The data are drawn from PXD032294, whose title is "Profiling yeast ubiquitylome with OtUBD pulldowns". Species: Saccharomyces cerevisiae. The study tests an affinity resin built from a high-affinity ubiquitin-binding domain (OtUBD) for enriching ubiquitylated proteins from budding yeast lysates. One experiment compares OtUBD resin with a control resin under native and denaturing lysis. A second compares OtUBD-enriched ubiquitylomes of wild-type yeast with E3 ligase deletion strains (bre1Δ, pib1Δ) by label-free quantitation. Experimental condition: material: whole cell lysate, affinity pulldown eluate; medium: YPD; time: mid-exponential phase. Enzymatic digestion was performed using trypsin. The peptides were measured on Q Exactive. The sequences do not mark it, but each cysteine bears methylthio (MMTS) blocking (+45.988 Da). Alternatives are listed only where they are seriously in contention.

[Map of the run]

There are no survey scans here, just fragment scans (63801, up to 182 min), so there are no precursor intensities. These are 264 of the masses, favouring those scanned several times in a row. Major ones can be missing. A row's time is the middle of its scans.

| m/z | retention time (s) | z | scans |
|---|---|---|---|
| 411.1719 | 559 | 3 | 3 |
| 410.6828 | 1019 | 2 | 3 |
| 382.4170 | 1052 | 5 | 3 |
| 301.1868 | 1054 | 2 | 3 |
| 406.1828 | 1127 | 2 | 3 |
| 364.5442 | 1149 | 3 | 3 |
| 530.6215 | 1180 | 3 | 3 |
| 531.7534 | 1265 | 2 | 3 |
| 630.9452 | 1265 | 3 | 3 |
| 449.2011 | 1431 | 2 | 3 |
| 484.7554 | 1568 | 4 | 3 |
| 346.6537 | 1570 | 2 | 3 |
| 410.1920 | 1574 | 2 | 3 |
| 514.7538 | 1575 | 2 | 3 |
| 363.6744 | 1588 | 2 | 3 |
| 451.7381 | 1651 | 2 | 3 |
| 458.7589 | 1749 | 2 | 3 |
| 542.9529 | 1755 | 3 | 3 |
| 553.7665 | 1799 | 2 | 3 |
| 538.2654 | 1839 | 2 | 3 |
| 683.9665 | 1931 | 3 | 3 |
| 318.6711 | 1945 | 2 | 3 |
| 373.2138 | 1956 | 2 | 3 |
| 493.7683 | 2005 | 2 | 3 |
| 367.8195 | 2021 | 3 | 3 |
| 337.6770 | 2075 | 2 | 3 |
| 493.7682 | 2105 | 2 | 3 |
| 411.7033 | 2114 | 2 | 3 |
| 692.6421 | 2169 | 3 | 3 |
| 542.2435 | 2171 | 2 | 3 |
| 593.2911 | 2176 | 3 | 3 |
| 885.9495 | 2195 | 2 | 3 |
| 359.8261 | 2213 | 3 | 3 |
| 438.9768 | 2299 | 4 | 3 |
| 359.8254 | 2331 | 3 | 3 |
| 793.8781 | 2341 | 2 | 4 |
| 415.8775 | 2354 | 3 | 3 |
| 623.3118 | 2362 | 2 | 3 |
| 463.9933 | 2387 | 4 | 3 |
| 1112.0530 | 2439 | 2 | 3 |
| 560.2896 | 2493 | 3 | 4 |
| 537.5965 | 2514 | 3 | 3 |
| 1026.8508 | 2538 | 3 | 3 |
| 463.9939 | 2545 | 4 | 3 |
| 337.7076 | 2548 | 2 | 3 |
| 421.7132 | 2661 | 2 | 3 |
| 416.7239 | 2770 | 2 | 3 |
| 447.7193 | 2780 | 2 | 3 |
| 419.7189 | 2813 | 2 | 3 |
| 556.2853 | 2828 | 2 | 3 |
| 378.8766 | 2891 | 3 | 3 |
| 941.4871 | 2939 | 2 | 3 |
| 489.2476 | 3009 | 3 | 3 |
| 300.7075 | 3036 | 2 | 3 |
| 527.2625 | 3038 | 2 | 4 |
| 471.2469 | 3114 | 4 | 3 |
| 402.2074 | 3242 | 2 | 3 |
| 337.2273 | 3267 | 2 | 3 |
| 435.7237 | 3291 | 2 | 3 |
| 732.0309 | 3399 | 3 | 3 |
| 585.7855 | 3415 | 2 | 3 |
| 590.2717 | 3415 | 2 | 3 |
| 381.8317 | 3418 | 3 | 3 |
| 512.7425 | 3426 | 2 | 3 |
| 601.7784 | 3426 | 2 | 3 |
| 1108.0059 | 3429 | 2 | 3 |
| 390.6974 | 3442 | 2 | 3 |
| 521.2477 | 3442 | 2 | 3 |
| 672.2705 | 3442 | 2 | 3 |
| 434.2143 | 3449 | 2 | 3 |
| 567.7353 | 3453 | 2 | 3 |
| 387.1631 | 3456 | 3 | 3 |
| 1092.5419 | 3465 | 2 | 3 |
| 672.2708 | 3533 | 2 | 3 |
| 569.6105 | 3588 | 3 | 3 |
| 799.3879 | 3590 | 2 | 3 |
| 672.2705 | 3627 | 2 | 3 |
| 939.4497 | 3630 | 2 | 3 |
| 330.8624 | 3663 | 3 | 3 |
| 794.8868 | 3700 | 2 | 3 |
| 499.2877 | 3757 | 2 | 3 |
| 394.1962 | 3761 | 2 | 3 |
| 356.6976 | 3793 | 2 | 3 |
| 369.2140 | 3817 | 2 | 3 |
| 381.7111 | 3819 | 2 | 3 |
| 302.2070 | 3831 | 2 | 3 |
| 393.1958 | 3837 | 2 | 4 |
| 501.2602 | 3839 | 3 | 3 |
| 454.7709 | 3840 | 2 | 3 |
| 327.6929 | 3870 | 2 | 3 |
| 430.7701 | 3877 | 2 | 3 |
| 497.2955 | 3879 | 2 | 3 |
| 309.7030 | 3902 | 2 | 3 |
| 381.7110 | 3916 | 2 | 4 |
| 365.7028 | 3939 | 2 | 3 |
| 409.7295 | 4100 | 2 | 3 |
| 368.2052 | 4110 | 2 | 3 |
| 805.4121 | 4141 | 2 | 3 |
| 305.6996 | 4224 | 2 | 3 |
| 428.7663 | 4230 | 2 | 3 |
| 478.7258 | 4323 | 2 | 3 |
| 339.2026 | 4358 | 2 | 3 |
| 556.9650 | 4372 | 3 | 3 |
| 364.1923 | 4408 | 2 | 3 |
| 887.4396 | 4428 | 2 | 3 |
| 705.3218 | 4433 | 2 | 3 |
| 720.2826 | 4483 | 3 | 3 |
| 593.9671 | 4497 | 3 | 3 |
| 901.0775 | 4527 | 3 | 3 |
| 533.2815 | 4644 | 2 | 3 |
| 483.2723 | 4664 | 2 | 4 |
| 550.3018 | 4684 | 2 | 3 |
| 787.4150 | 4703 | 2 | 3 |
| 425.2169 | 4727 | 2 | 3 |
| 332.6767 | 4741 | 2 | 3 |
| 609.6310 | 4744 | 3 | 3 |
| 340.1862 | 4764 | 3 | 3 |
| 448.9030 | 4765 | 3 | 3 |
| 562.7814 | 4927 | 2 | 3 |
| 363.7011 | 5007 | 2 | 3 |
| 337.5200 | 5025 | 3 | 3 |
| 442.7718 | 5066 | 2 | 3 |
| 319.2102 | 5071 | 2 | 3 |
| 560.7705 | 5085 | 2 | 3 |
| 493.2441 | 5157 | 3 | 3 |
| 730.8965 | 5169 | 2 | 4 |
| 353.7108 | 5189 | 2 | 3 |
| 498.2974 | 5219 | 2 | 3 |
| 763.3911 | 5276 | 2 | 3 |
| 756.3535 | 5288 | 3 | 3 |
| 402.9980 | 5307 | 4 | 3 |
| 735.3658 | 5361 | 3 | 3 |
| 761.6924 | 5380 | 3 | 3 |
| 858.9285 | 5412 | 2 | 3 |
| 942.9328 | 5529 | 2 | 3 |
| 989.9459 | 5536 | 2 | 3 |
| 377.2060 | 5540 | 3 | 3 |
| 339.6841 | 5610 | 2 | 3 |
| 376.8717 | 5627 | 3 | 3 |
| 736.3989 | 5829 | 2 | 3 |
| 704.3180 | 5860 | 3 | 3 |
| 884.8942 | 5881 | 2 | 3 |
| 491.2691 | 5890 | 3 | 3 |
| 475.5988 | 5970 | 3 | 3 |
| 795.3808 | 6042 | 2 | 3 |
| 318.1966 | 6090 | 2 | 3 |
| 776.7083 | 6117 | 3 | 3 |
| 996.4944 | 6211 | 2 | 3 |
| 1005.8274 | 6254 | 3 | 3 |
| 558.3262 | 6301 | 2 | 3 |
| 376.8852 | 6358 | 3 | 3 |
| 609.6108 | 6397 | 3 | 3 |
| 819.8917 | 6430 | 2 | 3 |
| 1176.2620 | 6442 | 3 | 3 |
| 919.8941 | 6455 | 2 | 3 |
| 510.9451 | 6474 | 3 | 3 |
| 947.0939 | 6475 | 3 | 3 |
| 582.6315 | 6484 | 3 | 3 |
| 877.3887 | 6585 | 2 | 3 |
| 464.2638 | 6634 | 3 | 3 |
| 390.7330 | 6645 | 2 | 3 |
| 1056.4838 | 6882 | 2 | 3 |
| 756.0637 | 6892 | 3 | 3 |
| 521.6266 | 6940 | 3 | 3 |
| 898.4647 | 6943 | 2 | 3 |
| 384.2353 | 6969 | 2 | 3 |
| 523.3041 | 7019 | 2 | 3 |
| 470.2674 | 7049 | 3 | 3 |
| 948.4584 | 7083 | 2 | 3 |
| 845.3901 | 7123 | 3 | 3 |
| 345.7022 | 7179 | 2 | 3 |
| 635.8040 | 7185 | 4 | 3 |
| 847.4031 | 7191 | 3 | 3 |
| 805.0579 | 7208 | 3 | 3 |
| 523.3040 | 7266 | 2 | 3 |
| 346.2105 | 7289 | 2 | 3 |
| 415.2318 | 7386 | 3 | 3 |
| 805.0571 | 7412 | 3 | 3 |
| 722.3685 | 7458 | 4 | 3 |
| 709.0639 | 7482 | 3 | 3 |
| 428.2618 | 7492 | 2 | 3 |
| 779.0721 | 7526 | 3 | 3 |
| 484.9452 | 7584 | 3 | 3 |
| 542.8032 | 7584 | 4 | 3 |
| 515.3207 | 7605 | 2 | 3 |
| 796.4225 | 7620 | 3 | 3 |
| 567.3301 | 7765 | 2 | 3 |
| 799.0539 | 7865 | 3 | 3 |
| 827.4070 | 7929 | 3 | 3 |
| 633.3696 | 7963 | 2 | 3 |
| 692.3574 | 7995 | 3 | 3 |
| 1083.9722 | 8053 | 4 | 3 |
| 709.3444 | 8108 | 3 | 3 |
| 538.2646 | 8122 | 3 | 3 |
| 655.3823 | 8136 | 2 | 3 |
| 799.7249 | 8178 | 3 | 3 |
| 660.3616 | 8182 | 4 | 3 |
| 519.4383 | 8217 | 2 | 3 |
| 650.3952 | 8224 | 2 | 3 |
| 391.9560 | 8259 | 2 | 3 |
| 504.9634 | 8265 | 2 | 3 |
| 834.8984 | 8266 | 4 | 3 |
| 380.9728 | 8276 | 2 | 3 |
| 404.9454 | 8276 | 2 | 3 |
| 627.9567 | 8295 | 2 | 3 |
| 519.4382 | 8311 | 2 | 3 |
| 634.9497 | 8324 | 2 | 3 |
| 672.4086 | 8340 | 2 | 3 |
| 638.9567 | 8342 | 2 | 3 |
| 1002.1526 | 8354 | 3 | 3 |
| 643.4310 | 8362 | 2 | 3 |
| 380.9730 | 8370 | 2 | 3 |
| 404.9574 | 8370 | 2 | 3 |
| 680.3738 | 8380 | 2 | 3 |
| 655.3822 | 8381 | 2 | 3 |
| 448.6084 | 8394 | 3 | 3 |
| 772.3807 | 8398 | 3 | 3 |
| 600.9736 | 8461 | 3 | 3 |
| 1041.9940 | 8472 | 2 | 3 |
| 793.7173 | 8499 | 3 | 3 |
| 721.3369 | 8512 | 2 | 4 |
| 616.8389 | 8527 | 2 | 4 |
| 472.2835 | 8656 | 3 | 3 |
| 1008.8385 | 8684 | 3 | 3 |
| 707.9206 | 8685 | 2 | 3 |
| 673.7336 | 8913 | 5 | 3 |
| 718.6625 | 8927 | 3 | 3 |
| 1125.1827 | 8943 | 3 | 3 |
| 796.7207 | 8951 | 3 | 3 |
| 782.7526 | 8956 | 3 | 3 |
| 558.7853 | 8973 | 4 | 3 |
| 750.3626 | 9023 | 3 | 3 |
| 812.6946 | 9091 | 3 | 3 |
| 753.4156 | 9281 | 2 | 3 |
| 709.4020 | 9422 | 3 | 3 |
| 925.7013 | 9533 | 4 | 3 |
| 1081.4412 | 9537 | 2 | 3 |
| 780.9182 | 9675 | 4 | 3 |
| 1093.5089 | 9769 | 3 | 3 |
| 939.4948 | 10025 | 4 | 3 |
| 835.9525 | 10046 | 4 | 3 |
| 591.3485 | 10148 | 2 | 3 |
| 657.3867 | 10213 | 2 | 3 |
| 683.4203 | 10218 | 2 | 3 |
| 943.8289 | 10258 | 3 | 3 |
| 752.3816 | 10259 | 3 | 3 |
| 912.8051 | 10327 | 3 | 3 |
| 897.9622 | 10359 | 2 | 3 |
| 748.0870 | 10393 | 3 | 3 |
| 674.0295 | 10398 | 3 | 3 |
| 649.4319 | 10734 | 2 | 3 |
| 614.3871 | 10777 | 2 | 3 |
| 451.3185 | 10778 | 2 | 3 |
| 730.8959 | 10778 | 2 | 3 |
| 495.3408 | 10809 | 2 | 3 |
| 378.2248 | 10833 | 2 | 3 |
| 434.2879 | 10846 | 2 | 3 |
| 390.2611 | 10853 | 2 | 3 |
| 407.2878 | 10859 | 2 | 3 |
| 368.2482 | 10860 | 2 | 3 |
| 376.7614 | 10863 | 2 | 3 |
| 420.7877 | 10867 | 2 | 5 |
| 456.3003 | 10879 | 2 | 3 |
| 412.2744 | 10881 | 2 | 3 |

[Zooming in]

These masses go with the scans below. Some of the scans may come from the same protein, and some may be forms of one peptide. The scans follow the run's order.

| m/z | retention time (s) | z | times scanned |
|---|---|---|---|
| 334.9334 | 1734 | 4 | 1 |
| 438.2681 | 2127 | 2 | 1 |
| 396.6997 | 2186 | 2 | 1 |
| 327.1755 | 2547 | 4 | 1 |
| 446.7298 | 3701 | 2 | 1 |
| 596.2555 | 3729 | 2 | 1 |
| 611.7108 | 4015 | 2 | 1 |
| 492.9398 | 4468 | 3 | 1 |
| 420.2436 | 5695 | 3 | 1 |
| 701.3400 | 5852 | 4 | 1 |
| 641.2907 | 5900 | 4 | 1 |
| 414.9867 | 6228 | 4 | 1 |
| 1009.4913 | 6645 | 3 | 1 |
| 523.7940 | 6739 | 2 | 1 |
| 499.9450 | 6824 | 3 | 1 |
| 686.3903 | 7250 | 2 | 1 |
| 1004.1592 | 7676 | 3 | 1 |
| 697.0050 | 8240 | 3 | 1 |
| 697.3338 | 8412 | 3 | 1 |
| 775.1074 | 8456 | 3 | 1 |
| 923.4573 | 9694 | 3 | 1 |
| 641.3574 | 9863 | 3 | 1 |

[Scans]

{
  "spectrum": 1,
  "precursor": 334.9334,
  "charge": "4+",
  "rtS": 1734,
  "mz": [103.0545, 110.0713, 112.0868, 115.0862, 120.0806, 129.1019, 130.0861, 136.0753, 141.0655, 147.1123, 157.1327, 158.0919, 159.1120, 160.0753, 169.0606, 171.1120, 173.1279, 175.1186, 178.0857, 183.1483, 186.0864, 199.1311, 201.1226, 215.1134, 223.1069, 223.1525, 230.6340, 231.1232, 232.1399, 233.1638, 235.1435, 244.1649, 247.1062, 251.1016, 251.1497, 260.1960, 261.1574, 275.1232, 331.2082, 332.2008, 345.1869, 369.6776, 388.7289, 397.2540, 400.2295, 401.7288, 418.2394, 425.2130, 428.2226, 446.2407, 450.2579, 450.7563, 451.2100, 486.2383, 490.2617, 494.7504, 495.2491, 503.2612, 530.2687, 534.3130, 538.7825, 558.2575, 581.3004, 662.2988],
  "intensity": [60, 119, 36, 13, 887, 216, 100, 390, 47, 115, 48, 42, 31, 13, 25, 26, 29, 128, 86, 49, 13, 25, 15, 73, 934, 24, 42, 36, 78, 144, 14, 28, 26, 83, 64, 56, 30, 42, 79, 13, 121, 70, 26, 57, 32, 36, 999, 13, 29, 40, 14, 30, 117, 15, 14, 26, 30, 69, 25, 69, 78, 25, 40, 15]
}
Fragment assignments:
y1+ +K	147.1123
y2+ +L	260.1960
y3+ +H	397.2540
y3++	199.1311
y4+ +H	534.3130
y6++ +NK	388.7289
y8++ +ND	503.2612
y9++ +A	538.7825
b2+ +FI	261.1574
b4+ +AN	446.2407
y1-H2O+	129.1019
y1-NH3+	130.0861
y8-NH3++	494.7504
a2+	233.1638
imm H	110.0713
imm F	120.0806
y8-NH3++ iso1	495.2491
Rank 1: FIANDNKHHLK
ID confidence: secure

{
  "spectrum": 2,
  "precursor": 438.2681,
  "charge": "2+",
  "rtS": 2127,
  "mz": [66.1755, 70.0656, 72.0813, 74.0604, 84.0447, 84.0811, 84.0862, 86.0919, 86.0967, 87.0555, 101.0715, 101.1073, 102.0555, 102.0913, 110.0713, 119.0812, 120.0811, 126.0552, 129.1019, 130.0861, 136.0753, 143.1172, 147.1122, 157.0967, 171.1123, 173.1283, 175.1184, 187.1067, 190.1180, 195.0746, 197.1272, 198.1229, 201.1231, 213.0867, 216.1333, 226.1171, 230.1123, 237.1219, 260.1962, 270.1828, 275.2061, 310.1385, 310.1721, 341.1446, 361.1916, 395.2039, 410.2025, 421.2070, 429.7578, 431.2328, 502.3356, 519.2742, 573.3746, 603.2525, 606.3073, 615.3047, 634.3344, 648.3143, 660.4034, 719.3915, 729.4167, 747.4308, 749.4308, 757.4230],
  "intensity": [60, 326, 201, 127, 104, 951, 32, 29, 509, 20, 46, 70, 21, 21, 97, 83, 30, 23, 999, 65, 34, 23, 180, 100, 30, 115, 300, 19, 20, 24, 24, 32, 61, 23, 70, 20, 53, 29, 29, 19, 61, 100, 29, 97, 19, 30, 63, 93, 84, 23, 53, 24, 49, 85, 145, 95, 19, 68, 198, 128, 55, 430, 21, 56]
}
Fragment assignments:
y1+ +R	175.1184
y4+ +TLL	502.3356
y5+ +A	573.3746
y6+ +S	660.4034
y7+ +S	747.4308
b2+ +KS	216.1333
y7-H2O+	729.4167
b2-H2O+	198.1229
a1+	101.1073
precursor-NH3++	429.7578
imm T	74.0604
imm K-NH3	84.0811
imm L/I	86.0967
Rank 1: KSSATLLR
ID confidence: secure

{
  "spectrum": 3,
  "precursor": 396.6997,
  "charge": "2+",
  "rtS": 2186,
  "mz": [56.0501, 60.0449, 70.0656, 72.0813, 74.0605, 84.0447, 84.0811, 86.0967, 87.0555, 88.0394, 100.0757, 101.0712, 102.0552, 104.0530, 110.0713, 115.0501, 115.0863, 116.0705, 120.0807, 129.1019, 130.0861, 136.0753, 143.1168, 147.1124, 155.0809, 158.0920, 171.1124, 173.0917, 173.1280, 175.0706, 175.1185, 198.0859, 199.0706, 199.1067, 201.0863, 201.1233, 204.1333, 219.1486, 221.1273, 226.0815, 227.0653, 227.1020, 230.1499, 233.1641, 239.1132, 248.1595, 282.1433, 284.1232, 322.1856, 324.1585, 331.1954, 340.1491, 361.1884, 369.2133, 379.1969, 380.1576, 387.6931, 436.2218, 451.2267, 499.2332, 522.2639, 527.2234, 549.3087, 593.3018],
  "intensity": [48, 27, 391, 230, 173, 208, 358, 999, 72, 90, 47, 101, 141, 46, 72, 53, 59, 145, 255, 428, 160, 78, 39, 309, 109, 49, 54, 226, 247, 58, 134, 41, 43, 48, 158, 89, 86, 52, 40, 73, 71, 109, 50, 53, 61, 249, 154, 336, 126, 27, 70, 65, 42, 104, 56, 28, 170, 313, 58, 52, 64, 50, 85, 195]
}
Fragment assignments:
y1+ +K	147.1124
y2+ +T	248.1595
y3+ +M	379.1969
y4+ +G	436.2218
y5+ +L	549.3087
y1-H2O+	129.1019
y1-NH3+	130.0861
y2-H2O+	230.1499
y3-H2O+	361.1884
y6-NH3++	324.1585
b2-H2O+	226.0815
b2-NH3+	227.0653
b3-NH3+	340.1491
b5-H2O+	527.2234
a1+	101.0712
precursor-H2O++	387.6931
imm T	74.0605
imm Q-NH3	84.0447
imm K-NH3	84.0811
imm L/I	86.0967
imm D	88.0394
imm M	104.0530
Rank 1: QDLGMTK
ID confidence: secure

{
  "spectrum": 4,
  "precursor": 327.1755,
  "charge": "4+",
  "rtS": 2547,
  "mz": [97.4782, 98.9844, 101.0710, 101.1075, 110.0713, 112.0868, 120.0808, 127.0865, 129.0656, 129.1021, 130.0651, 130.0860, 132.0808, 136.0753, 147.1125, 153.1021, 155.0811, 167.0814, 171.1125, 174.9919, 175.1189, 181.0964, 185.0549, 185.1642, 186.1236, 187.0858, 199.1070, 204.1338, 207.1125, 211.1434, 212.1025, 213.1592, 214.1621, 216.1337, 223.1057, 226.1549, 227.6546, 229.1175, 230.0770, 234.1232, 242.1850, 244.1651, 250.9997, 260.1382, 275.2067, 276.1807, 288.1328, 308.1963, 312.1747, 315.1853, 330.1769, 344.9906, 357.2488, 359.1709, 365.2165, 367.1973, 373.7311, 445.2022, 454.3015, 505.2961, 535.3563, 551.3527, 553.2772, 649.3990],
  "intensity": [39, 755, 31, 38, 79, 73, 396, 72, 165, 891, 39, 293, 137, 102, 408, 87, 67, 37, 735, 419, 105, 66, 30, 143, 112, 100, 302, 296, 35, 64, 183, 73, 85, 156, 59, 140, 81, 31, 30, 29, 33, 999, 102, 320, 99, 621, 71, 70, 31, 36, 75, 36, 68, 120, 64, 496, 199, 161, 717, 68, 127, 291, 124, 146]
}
Fragment assignments:
y1+ +K	147.1125
y2+ +K	275.2067
y4+ +FL	535.3563
y5+ +N	649.3990
y6++ +P	373.7311
b2+ +SK	216.1337
b3+ +N	330.1769
b4+ +D	445.2022
b4++	223.1057
y1-H2O+	129.1021
y1-NH3+	130.0860
y6-NH3++	365.2165
b2-NH3+	199.1070
internal PNF	359.1709
imm K	101.1075
imm F	120.0808
Rank 1: SKNDDPNFLKK
ID confidence: secure

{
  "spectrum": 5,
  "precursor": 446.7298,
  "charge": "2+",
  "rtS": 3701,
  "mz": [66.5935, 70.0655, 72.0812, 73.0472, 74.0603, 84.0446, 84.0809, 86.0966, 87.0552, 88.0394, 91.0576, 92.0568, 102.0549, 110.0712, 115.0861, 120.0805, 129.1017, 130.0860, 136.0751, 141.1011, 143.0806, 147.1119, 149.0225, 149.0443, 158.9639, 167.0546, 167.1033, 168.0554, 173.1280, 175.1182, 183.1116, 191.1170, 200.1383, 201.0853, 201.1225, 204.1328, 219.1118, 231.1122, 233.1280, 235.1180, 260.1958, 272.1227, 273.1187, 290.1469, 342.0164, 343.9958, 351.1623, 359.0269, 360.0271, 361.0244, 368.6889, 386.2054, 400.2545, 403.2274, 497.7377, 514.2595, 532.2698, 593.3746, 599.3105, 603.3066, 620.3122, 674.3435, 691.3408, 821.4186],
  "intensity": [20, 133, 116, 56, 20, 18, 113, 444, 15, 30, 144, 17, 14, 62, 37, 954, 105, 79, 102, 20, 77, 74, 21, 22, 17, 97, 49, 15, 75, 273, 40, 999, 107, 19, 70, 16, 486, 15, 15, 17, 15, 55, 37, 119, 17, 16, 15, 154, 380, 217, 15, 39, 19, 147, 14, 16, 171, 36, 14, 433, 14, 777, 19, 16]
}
Fragment assignments:
y1+ +R	175.1182
y3+ +ID	403.2274
y4+ +E	532.2698
y6+ +AA	674.3435
y7+ +F	821.4186
b2+ +AF	219.1118
b3+ +A	290.1469
b6+ +AEI	603.3066
y2-NH3+	273.1187
y3-NH3+	386.2054
y4-H2O+	514.2595
a2+	191.1170
internal AA-CO	115.0861
internal AA	143.0806
internal AE	201.0853
internal AAE	272.1227
imm E-H2O	84.0446
imm L/I	86.0966
imm D	88.0394
imm E	102.0549
imm F	120.0805
Rank 1: AFAAEIDR
ID confidence: secure

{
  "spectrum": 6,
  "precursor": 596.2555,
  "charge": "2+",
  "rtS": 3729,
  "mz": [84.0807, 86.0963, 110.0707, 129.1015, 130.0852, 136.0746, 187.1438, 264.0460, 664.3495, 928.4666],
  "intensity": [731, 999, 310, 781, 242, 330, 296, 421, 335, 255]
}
Fragment assignments:
y6+	664.3495
y8+ +YT	928.4666
b2+ +CN	264.0460
y1-H2O+	129.1015
y1-NH3+	130.0852
imm K-NH3	84.0807
imm L/I	86.0963
imm Y	136.0746
Rank 1: CNYTSSELTK
ID confidence: uncertain

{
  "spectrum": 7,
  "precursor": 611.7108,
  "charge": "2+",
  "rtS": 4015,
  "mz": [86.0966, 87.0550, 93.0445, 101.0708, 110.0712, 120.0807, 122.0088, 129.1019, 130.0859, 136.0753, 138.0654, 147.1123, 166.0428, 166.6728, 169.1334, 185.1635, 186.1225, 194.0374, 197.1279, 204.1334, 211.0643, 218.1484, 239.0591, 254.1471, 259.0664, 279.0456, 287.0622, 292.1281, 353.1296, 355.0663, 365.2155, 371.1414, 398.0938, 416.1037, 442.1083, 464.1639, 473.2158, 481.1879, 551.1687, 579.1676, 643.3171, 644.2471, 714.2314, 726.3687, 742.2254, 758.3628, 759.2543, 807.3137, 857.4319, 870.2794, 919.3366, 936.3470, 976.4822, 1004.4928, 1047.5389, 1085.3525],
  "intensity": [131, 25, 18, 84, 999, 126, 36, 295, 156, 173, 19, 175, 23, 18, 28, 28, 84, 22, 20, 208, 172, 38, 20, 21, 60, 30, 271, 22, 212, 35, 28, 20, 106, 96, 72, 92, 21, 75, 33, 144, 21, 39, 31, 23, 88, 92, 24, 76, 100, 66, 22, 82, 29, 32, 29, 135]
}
Fragment assignments:
y1+ +K	147.1123
y2+ +G	204.1334
y3+ +C	353.1296
y4+ +Q	481.1879
y5+ +Y	644.2471
y6+ +Y	807.3137
y7+ +E	936.3470
y8+ +C	1085.3525
b2+ +HC	287.0622
b3+ +E	416.1037
b4+ +Y	579.1676
b5+ +Y	742.2254
b6+ +Q	870.2794
y1-H2O+	129.1019
y1-NH3+	130.0859
y2-H2O+	186.1225
y4-NH3+	464.1639
y7-NH3+	919.3366
b3-H2O+	398.0938
a2+	259.0664
a4+	551.1687
a5+	714.2314
internal CE	279.0456
internal YQ	292.1281
internal CEY	442.1083
imm Q	101.0708
imm H	110.0712
imm Y	136.0753
Rank 1: HCEYYQCGK
ID confidence: secure

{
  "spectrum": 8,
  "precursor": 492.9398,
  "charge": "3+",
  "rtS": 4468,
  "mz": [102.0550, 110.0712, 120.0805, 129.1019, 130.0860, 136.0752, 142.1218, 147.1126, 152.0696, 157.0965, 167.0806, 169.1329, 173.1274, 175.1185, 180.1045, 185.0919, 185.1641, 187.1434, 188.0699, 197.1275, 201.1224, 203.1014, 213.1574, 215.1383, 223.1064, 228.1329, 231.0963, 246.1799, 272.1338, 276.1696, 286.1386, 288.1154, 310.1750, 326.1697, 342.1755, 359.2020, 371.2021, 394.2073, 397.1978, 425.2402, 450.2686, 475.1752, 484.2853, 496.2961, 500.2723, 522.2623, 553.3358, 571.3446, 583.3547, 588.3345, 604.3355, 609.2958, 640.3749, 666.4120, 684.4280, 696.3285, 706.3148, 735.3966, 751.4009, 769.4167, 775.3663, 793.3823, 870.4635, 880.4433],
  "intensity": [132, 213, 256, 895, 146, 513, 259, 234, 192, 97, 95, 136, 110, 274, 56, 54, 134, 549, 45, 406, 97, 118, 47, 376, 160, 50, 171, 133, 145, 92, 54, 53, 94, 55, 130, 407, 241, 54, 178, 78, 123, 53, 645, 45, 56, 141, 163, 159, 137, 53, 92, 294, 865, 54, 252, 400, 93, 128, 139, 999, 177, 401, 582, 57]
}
Fragment assignments:
y1+ +R	175.1185
y3+ +PS	359.2020
y3++	180.1045
y4+ +Y	522.2623
y5+ +S	609.2958
y6+ +S	696.3285
y7+ +P	793.3823
y7++	397.1978
b5+	571.3446
b6+ +L	684.4280
y3-NH3+	342.1755
y7-H2O+	775.3663
b5-H2O+	553.3358
b6-H2O+	666.4120
imm E	102.0550
imm Y	136.0752
Rank 1: KLVETLPSSYPSR
ID confidence: secure

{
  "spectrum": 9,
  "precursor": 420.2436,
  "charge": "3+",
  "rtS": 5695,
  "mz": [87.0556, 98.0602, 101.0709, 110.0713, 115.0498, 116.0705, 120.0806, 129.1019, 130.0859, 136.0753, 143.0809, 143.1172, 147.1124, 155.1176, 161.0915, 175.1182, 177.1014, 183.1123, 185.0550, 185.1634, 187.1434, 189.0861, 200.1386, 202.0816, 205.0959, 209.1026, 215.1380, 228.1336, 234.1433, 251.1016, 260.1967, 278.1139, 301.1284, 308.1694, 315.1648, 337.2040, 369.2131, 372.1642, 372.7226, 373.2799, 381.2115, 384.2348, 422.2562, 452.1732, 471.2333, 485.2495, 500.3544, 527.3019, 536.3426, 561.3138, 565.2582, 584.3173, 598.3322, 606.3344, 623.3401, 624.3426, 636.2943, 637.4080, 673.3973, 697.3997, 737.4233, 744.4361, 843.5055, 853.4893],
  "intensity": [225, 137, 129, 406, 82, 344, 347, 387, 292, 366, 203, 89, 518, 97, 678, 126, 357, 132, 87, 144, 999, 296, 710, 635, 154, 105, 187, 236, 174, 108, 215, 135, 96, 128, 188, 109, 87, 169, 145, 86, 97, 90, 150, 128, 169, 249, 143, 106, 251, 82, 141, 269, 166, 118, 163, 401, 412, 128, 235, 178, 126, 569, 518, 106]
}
Fragment assignments:
y1+ +K	147.1124
y2+ +I	260.1967
y3+ +L	373.2799
y3++	187.1434
y4+ +Y	536.3426
y5+ +H	673.3973
y5++	337.2040
y6+ +A	744.4361
y6++	372.7226
y7+ +V	843.5055
y7++	422.2562
b2+ +TS	189.0861
y1-H2O+	129.1019
y1-NH3+	130.0859
y9-NH3++	527.3019
a2+	161.0915
internal VAH	308.1694
internal SNI	315.1648
internal AHY	372.1642
internal VAHY	471.2333
internal AHYL	485.2495
imm N	87.0556
imm H	110.0713
imm Y	136.0753
Rank 1: TSNIVAHYLIK
ID confidence: secure

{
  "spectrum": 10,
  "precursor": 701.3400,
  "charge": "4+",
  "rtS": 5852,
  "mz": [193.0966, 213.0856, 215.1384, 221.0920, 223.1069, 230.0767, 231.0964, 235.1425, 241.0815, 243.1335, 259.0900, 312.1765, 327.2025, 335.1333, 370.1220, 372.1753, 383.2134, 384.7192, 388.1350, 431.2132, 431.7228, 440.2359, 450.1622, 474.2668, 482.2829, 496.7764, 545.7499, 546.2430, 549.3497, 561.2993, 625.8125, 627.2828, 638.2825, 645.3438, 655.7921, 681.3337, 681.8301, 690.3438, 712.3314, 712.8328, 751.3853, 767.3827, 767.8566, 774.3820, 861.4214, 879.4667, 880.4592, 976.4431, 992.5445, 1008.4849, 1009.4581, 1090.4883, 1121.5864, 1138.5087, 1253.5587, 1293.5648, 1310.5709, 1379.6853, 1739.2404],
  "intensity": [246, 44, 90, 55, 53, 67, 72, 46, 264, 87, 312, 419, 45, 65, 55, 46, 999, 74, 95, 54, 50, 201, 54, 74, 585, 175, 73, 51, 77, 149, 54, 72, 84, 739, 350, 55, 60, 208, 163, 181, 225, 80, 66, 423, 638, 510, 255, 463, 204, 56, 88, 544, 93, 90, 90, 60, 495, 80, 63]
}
Fragment assignments:
y2+ +HR	312.1765
y3+ +A	383.2134
y4+ +V	482.2829
y5+ +Y	645.3438
y6+ +E	774.3820
y7+ +S	861.4214
y7++	431.2132
y8+ +D	976.4431
y9+ +N	1090.4883
y9++	545.7499
y10+ +Y	1253.5587
y10++	627.2828
y11+ +G	1310.5709
y11++	655.7921
y12++ +L	712.3314
b5+	549.3497
b8+ +SDQ	879.4667
b8++	440.2359
b9+ +I	992.5445
b9++	496.7764
b10+ +E	1121.5864
b10++	561.2993
b11++ +E	625.8125
b12+ +E	1379.6853
b12++	690.3438
y13-H2O++	767.8566
b8-NH3++	431.7228
b12-H2O++	681.3337
b12-NH3++	681.8301
internal GY-CO	193.0966
internal IE-CO	215.1384
internal GY	221.0920
internal ND	230.0767
internal EE-CO	231.0964
internal EE-H2O	241.0815
internal IE	243.1335
internal EE	259.0900
internal GYN	335.1333
internal EEE-H2O	370.1220
internal IEE	372.1753
internal EEE	388.1350
internal GYND	450.1622
y12++ iso1	712.8328
Rank 1: IKGLHSDQIEEELGYNDSEYVAHR
ID confidence: secure

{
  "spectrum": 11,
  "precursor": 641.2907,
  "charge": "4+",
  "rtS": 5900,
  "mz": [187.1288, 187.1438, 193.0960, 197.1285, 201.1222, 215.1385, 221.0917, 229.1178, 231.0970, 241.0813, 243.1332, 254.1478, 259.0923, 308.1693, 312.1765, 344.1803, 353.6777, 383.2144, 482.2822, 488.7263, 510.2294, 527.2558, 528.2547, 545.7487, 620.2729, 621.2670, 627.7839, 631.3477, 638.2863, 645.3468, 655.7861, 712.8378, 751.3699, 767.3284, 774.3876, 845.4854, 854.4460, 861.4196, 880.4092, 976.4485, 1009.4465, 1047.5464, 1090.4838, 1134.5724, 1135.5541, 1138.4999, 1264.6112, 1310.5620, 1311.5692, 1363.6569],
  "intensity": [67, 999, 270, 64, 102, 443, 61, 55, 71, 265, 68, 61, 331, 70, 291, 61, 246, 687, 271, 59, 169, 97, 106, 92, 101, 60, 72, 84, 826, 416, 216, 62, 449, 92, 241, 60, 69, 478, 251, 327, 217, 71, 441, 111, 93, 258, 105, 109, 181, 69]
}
Fragment assignments:
y2+ +HR	312.1765
y3+ +A	383.2144
y4+ +V	482.2822
y5+ +Y	645.3468
y6+ +E	774.3876
y7+ +S	861.4196
y8+ +D	976.4485
y8++	488.7263
y9+ +N	1090.4838
y9++	545.7487
y11+ +GY	1310.5620
y11++	655.7861
b3+ +GLH	308.1693
b5+ +SD	510.2294
b6+ +Q	638.2863
b7+ +I	751.3699
b8+ +E	880.4092
b9+ +E	1009.4465
b10+ +E	1138.4999
b6-H2O+	620.2729
b6-NH3+	621.2670
internal GY-CO	193.0960
internal IE-CO	215.1385
internal GY	221.0917
internal EE-CO	231.0970
internal EE-H2O	241.0813
internal IE	243.1332
internal EE	259.0923
y11+ iso1	1311.5692
Rank 1: GLHSDQIEEELGYNDSEYVAHR picked at isotope +1
ID confidence: favoured

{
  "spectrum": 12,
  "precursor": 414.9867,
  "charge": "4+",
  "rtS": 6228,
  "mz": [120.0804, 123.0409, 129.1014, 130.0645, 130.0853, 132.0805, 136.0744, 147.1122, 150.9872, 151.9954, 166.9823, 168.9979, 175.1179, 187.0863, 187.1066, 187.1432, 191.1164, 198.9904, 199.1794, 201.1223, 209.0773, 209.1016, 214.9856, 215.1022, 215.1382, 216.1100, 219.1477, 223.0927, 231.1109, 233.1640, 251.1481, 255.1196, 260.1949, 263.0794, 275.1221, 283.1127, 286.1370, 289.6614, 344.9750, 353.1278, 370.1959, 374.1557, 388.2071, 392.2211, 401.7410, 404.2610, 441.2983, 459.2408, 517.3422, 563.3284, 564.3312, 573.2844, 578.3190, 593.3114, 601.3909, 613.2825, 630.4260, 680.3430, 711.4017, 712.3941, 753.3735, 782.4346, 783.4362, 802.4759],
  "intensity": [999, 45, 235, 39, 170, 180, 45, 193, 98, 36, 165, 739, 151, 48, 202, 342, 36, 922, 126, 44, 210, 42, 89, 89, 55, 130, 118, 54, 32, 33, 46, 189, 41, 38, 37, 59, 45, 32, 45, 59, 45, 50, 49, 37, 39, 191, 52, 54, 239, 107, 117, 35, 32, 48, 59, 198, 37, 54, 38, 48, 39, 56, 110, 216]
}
Fragment assignments:
y1+ +R	175.1179
y3+ +TK	404.2610
y4+ +L	517.3422
y5+ +I	630.4260
y7+ +GD	802.4759
y7++	401.7410
b2+ +LH	251.1481
b3+ +H	388.2071
b4+ +A	459.2408
b6+ +FF	753.3735
b3-H2O+	370.1959
internal GDI	286.1370
imm F	120.0804
Rank 1: LHHAFFVGDILTKR picked at isotope +3
ID confidence: secure

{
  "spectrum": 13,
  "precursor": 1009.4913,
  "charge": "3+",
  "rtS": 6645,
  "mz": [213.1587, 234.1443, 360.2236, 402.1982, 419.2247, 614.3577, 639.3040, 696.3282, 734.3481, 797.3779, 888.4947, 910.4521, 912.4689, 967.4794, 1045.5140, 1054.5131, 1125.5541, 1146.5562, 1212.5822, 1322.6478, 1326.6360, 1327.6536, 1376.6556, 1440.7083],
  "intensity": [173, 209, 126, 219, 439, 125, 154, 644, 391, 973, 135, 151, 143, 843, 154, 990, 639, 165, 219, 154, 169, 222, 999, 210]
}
Fragment assignments:
y2+ +SK	234.1443
y4+ +GQ	419.2247
y6+ +GY	639.3040
y7+ +G	696.3282
y8+ +T	797.3779
y9+ +L	910.4521
y10+ +G	967.4794
y11+ +S	1054.5131
y12+ +A	1125.5541
y13+ +S	1212.5822
y14+ +N	1326.6360
b2+ +LV	213.1587
b6+	614.3577
b14+	1440.7083
y4-NH3+	402.1982
Rank 1: LVSEGKPGILESDDLM[Oxidation]NSASGLTGGYGQSK
ID confidence: probable

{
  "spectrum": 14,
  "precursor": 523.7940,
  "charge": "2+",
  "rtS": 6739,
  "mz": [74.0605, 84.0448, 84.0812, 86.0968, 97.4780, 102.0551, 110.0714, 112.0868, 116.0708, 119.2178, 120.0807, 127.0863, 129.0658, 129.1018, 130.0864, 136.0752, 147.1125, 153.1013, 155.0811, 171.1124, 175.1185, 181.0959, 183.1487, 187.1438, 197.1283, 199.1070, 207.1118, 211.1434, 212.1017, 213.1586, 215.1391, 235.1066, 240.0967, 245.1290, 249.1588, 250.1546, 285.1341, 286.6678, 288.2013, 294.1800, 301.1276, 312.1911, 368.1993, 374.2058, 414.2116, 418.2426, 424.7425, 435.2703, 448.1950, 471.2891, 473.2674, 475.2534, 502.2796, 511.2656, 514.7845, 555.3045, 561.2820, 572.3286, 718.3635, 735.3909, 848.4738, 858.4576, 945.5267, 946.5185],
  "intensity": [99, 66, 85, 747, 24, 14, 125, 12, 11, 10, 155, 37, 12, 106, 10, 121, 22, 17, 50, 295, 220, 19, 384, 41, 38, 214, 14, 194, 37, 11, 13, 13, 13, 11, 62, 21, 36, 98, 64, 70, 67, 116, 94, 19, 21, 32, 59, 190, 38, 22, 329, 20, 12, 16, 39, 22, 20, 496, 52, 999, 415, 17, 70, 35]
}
Fragment assignments:
y1+ +R	175.1185
y2+ +I	288.2013
y3+ +F	435.2703
y4+ +H	572.3286
y4++	286.6678
y5+ +Y	735.3909
y5++	368.1993
y6+ +I	848.4738
y6++	424.7425
y7+ +P	945.5267
y7++	473.2674
b2+ +TP	199.1070
b3+ +I	312.1911
b4+ +Y	475.2534
y3-NH3+	418.2426
y4-NH3+	555.3045
y5-NH3+	718.3635
b2-H2O+	181.0959
b3-H2O+	294.1800
a1+	74.0605
a2+	171.1124
precursor-H2O++	514.7845
internal PI-CO	183.1487
internal PI	211.1434
internal HF	285.1341
internal YH	301.1276
internal PIY	374.2058
internal IYH	414.2116
internal YHF	448.1950
internal PIYH	511.2656
internal IYHF	561.2820
imm L/I	86.0968
imm H	110.0714
imm R-NH3	112.0868
imm F	120.0807
imm Y	136.0752
Rank 1: TPIYHFIR
ID confidence: secure

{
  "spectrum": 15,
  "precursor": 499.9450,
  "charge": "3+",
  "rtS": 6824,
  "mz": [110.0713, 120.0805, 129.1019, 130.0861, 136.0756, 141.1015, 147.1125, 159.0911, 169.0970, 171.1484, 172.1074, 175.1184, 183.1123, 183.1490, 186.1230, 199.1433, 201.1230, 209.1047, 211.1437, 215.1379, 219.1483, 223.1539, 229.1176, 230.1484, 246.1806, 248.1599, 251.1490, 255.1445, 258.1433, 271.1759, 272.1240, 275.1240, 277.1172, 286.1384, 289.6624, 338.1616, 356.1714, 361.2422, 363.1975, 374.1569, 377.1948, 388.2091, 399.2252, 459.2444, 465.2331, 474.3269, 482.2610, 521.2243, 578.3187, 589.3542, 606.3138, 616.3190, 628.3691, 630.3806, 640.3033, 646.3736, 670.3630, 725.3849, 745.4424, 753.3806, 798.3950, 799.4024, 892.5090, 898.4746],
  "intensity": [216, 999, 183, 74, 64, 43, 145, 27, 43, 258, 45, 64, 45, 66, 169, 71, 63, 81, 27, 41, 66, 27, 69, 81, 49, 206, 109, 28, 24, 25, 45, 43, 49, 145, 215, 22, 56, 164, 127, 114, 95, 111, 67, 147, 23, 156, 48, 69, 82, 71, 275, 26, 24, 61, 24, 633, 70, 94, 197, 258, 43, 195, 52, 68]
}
Fragment assignments:
y1+ +K	147.1125
y2+ +T	248.1599
y3+ +L	361.2422
y4+ +I	474.3269
y5+ +D	589.3542
y6+ +G	646.3736
y7+ +V	745.4424
y8+ +F	892.5090
b2+ +LH	251.1490
b3+ +H	388.2091
b4+ +A	459.2444
b5+ +F	606.3138
b6+ +F	753.3806
b6++	377.1948
y1-H2O+	129.1019
y1-NH3+	130.0861
y2-H2O+	230.1484
y6-H2O+	628.3691
a2+	223.1539
a5+	578.3187
a6+	725.3849
internal DI-CO	201.1230
internal HA	209.1047
internal LT	215.1379
internal DI	229.1176
internal VGD	272.1240
internal HH	275.1240
internal GDI	286.1384
internal HAF	356.1714
internal GDIL	399.2252
imm H	110.0713
imm F	120.0805
Rank 1: LHHAFFVGDILTK
ID confidence: secure

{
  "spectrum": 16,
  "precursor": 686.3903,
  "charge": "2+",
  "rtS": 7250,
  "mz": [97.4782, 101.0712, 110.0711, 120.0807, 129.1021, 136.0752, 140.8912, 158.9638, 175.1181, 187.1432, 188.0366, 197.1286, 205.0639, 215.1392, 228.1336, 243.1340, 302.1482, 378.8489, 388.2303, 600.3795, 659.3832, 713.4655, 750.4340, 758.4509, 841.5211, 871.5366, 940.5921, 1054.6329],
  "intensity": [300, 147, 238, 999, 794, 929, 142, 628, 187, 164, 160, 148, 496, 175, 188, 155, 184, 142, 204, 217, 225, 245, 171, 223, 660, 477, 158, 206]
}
Fragment assignments:
y1+ +R	175.1181
y3+ +VN	388.2303
y5+ +LV	600.3795
y6+ +L	713.4655
y7+ +Q	841.5211
y8+ +V	940.5921
y9+ +N	1054.6329
b2+ +GM[Oxidation]	205.0639
imm Q	101.0712
Rank 1: GM[Oxidation]LNVQLLVVNR
ID confidence: secure

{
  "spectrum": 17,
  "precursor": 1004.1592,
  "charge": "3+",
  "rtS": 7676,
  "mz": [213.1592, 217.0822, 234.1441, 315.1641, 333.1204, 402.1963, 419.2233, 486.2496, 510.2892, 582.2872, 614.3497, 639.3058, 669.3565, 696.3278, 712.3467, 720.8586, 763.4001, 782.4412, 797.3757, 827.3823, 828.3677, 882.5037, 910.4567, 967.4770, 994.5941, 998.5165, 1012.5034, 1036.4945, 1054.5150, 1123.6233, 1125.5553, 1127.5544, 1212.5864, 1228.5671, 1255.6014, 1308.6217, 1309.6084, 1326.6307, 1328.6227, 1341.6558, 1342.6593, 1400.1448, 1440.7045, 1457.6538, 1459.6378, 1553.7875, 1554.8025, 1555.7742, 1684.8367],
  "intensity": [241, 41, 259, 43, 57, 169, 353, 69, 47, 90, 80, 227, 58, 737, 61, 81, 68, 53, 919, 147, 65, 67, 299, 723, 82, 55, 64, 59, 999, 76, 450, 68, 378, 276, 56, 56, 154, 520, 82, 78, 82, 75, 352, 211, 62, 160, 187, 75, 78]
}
Against scan 13, the neutral mass is about 16.00 Da lighter. Recurring here: that scan's y7+, y8+, y9+, y10+, y11+, y12+, y13+ and y14+.
Fragment assignments:
y2+ +SK	234.1441
y4+ +GQ	419.2233
y5+ +Y	582.2872
y6+ +G	639.3058
y7+ +G	696.3278
y8+ +T	797.3757
y9+ +L	910.4567
y10+ +G	967.4770
y11+ +S	1054.5150
y12+ +A	1125.5553
y13+ +S	1212.5864
y14+ +N	1326.6307
y15+ +M	1457.6538
b2+ +LV	213.1592
b5+ +SEG	486.2496
b6+ +K	614.3497
b10+	994.5941
b11+ +E	1123.6233
b14+ +SDD	1440.7045
b14++	720.8586
b15+ +L	1553.7875
b16+ +M	1684.8367
y4-NH3+	402.1963
y11-H2O+	1036.4945
y14-H2O+	1308.6217
y14-NH3+	1309.6084
b14-NH3++	712.3467
internal SE	217.0822
internal EGK	315.1641
internal MNS	333.1204
internal PGILE	510.2892
b15+ iso1	1554.8025
Rank 1: LVSEGKPGILESDDLMNSASGLTGGYGQSK
ID confidence: secure

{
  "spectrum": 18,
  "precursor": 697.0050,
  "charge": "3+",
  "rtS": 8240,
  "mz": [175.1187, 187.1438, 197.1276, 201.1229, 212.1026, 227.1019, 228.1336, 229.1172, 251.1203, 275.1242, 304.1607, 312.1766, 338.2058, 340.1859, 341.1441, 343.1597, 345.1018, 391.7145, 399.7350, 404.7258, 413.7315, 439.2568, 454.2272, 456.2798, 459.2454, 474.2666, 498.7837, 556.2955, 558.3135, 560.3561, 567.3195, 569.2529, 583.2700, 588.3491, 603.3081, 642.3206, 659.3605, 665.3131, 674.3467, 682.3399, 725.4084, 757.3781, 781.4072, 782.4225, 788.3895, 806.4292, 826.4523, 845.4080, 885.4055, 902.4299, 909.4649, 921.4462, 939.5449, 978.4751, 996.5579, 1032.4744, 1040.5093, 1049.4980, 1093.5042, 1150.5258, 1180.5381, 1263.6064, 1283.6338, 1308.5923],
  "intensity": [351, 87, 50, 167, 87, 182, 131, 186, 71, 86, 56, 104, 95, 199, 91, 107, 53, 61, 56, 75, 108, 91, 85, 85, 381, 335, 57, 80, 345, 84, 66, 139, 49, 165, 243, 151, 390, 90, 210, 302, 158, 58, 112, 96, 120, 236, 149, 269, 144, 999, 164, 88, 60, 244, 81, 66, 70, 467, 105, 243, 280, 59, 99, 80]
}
Fragment assignments:
y1+ +R	175.1187
y2+ +E	304.1607
y4+ +GL	474.2666
y5+ +E	603.3081
y6+ +A	674.3467
y7+ +N	788.3895
y8+ +G	845.4080
y9+ +G	902.4299
y10+ +F	1049.4980
y11+ +M	1180.5381
y12+ +Q	1308.5923
b2+ +VE	229.1172
b3+ +N	343.1597
b5+ +PE	569.2529
b6+ +I	682.3399
b7+ +V	781.4072
b8+ +Q	909.4649
b9+ +M	1040.5093
y9-NH3+	885.4055
y10-NH3+	1032.4744
b6-NH3+	665.3131
a2+	201.1229
internal NP	212.1026
internal PE	227.1019
internal VQ	228.1336
internal PEI	340.1859
internal ENP	341.1441
internal PEIV	439.2568
internal NPEI	454.2272
Rank 1: VENPEIVQMFGGNAEGLER
ID confidence: secure

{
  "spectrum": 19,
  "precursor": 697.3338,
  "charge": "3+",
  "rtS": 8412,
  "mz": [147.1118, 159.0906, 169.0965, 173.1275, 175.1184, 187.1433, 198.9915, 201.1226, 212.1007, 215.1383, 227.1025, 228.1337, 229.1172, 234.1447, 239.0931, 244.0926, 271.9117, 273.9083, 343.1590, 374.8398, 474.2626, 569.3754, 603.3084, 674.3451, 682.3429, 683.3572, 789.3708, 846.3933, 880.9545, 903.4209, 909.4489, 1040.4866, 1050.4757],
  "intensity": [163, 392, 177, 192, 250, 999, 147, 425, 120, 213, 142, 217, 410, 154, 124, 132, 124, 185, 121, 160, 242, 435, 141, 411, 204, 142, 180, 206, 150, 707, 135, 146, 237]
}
Relative to scan 18, the neutral mass is about 0.99 Da heavier. Recurring here: that scan's b2+, b3+, b6+, y1+, y4+, y5+ and y6+. Shifted by that mass: scan 18's y7+ to 789.3708, y8+ to 846.3933, y9+ to 903.4209, y10+ to 1050.4757.
Fragment assignments:
y1+ +R	175.1184
y4+ +GLE	474.2626
y5+ +E	603.3084
y6+ +A	674.3451
y7+ +N[Deamidated]	789.3708
y8+ +G	846.3933
y9+ +G	903.4209
y10+ +F	1050.4757
b2+ +VE	229.1172
b3+ +N	343.1590
b6+ +PEI	682.3429
a2+	201.1226
internal NP	212.1007
internal PE	227.1025
internal VQ	228.1337
internal EN	244.0926
Rank 1: VENPEIVQMFGGN[Deamidated]AEGLER
ID confidence: secure

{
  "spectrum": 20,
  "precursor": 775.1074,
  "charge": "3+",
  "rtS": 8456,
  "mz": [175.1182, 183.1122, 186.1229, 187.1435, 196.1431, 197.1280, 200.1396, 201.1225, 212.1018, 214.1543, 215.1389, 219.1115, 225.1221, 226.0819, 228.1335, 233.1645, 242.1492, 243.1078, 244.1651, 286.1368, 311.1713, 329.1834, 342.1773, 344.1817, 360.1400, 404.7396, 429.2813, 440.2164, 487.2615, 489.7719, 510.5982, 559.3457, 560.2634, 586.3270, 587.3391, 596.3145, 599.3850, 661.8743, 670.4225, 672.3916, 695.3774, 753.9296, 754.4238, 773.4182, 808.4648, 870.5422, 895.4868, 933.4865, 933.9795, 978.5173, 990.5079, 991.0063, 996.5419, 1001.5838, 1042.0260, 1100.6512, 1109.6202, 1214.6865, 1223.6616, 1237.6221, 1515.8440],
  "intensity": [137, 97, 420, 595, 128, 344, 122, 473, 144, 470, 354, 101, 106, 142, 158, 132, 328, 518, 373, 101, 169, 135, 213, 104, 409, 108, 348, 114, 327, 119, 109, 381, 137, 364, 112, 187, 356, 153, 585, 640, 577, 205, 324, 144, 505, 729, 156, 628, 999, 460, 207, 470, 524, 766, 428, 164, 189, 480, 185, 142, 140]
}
Fragment assignments:
y2+ +PK	244.1651
y4+ +GK	429.2813
y6+ +AV	599.3850
y7+ +A	670.4225
y9+ +SL	870.5422
y10+ +M	1001.5838
y11+ +V	1100.6512
y12+ +N	1214.6865
y15+ +STI	1515.8440
b5+	596.3145
b6+ +V	695.3774
b7+ +I	808.4648
b7++	404.7396
b8+ +S	895.4868
b9+ +T	996.5419
b10+ +I	1109.6202
b11+ +N	1223.6616
b12++ +V	661.8743
b9-H2O+	978.5173
b9-H2O++	489.7719
internal AVG	228.1335
internal AAV	242.1492
internal PNV	311.1713
internal TIN	329.1834
Rank 1: LRDPNVISTINVMSLAAVGKPK
ID confidence: secure

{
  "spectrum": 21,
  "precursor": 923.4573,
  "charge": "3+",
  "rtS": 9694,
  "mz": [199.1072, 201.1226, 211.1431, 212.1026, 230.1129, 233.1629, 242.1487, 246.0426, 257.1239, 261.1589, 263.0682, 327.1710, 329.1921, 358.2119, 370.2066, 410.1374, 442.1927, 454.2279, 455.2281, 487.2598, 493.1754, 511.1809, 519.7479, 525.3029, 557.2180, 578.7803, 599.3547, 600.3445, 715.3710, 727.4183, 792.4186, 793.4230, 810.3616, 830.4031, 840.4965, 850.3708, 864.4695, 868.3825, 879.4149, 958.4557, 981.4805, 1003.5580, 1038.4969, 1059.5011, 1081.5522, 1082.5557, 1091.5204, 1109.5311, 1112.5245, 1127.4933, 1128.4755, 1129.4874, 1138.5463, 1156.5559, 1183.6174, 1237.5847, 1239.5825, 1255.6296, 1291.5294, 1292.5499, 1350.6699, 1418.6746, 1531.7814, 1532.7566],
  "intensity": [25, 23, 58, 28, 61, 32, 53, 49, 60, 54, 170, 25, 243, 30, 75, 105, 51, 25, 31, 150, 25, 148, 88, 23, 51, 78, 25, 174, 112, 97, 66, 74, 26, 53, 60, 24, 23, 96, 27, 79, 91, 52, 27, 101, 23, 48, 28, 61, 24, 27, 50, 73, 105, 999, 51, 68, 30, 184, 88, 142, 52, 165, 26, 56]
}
Fragment assignments:
y3+ +PGR	329.1921
y5+ +GT	487.2598
y6+ +I	600.3445
y7+ +D	715.3710
y8+ +D	830.4031
y9+ +Q	958.4557
y10+ +T	1059.5011
y11+ +P	1156.5559
y11++	578.7803
y12+ +V	1255.6296
y13+ +Y	1418.6746
y14+ +L	1531.7814
b2+ +DM[Oxidation]	263.0682
b3+ +F	410.1374
b4+ +T	511.1809
b7+ +PLF	868.3825
b8+ +L	981.4805
b9+ +G	1038.4969
b10+ +A	1109.5311
b11+ +Q	1237.5847
b12+ +L	1350.6699
y11-H2O+	1138.5463
b4-H2O+	493.1754
b7-H2O+	850.3708
b10-H2O+	1091.5204
internal TP	199.1072
internal PL	211.1431
internal TQ-H2O	212.1026
internal TQ	230.1129
internal LF-CO	233.1629
internal QL	242.1487
internal GAQ	257.1239
internal LF	261.1589
internal PLF	358.2119
internal LGAQ	370.2066
internal PTQD	442.1927
internal PTQDD	557.2180
internal PLFLGA	599.3547
Rank 1: DM[Oxidation]FTPLFLGAQLYVPTQDDIGTPGR
ID confidence: secure

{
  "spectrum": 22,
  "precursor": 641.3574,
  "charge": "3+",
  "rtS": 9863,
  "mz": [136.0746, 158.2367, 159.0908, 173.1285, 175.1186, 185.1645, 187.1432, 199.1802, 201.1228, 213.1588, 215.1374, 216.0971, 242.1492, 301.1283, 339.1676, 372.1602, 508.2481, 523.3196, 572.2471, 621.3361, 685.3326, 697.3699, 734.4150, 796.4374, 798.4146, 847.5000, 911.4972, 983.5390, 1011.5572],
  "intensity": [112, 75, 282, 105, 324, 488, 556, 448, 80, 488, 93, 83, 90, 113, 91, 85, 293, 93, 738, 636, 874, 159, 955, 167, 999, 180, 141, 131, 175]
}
Fragment assignments:
y1+ +R	175.1186
y4+ +SM[Oxidation]Y	572.2471
y5+ +I	685.3326
y6+ +I	798.4146
y7+ +I	911.4972
b2+ +VL	213.1588
b9+	1011.5572
y4-CH4SO+	508.2481
y5-CH4SO+	621.3361
y6-CH4SO+	734.4150
y7-CH4SO+	847.5000
b5-H2O+	523.3196
a2+	185.1645
internal IS-CO	173.1285
internal IS	201.1228
internal SQ	216.0971
internal WN	301.1283
imm Y	136.0746
imm W	159.0908
Rank 1: VLISQVWNAIIISM[Oxidation]YR
ID confidence: probable

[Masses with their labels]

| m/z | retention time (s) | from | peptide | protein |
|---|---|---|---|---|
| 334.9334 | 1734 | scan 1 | FIANDNKHHLK | PRO1 |
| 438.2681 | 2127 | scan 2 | KSSATLLR | PTH2 |
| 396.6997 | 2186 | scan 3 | QDLGMTK | PTH2 |
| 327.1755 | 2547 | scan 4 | SKNDDPNFLKK | LYS2 |
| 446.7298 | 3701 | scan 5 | AFAAEIDR | LYS2 |
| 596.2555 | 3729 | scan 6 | CNYTSSELTK (uncertain) | PRO1, if the peptide is right |
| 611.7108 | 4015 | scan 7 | HCEYYQCGK | FKS1 (or a close relative) |
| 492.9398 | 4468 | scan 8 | KLVETLPSSYPSR | LYS2 |
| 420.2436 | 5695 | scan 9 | TSNIVAHYLIK | LYS2 |
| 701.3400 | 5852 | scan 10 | IKGLHSDQIEEELGYNDSEYVAHR | PRO1 |
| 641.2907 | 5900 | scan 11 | GLHSDQIEEELGYNDSEYVAHR picked at isotope +1 (uncertain) | PRO1, if the peptide is right |
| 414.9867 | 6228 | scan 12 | LHHAFFVGDILTKR picked at isotope +3 | LYS2 |
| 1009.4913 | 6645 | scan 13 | LVSEGKPGILESDDLM[Oxidation]NSASGLTGGYGQSK | LYS2 |
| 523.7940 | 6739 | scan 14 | TPIYHFIR | FKS1 |
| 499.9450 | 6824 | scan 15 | LHHAFFVGDILTK | LYS2 |
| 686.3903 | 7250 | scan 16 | GM[Oxidation]LNVQLLVVNR | LYS2 |
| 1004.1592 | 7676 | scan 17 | LVSEGKPGILESDDLMNSASGLTGGYGQSK | LYS2 |
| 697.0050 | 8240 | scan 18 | VENPEIVQMFGGNAEGLER | FKS1 |
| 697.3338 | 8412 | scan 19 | VENPEIVQMFGGN[Deamidated]AEGLER | FKS1 |
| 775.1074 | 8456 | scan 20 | LRDPNVISTINVMSLAAVGKPK | LYS2 |
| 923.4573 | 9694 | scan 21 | DM[Oxidation]FTPLFLGAQLYVPTQDDIGTPGR | LYS2 |
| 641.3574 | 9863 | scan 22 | VLISQVWNAIIISM[Oxidation]YR | FKS1 |

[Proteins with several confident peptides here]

- Scans 1 and 10: 2 peptides of Glutamate 5-kinase (PRO1, P32264). These scans cover residues 298-308 and 397-420 of its 428 residues. Scans 6 and 11 may belong here too.
- Scans 2 and 3: 2 peptides of Peptidyl-tRNA hydrolase 2 (PTH2, P34222). These scans cover residues 39-46 and 96-102 of its 208 residues.
- Scans 4, 5, 8, 9, 12, 13, 15, 16, 17, 20 and 21: 10 peptides of L-2-aminoadipate reductase (LYS2, P07702). These scans cover residues 278-288, 471-495, 529-542, 576-586, 596-607, 911-918, 944-956, 1081-1102 and 1125-1154 of its 1392 residues.
- Scans 7, 14, 18, 19 and 22: 4 peptides of 1,3-beta-glucan synthase component FKS1 (FKS1, P38631). These scans cover residues 359-366, 748-763, 970-988 and 1238-1246 of its 1876 residues. 1 of the peptides could also come from a close relative.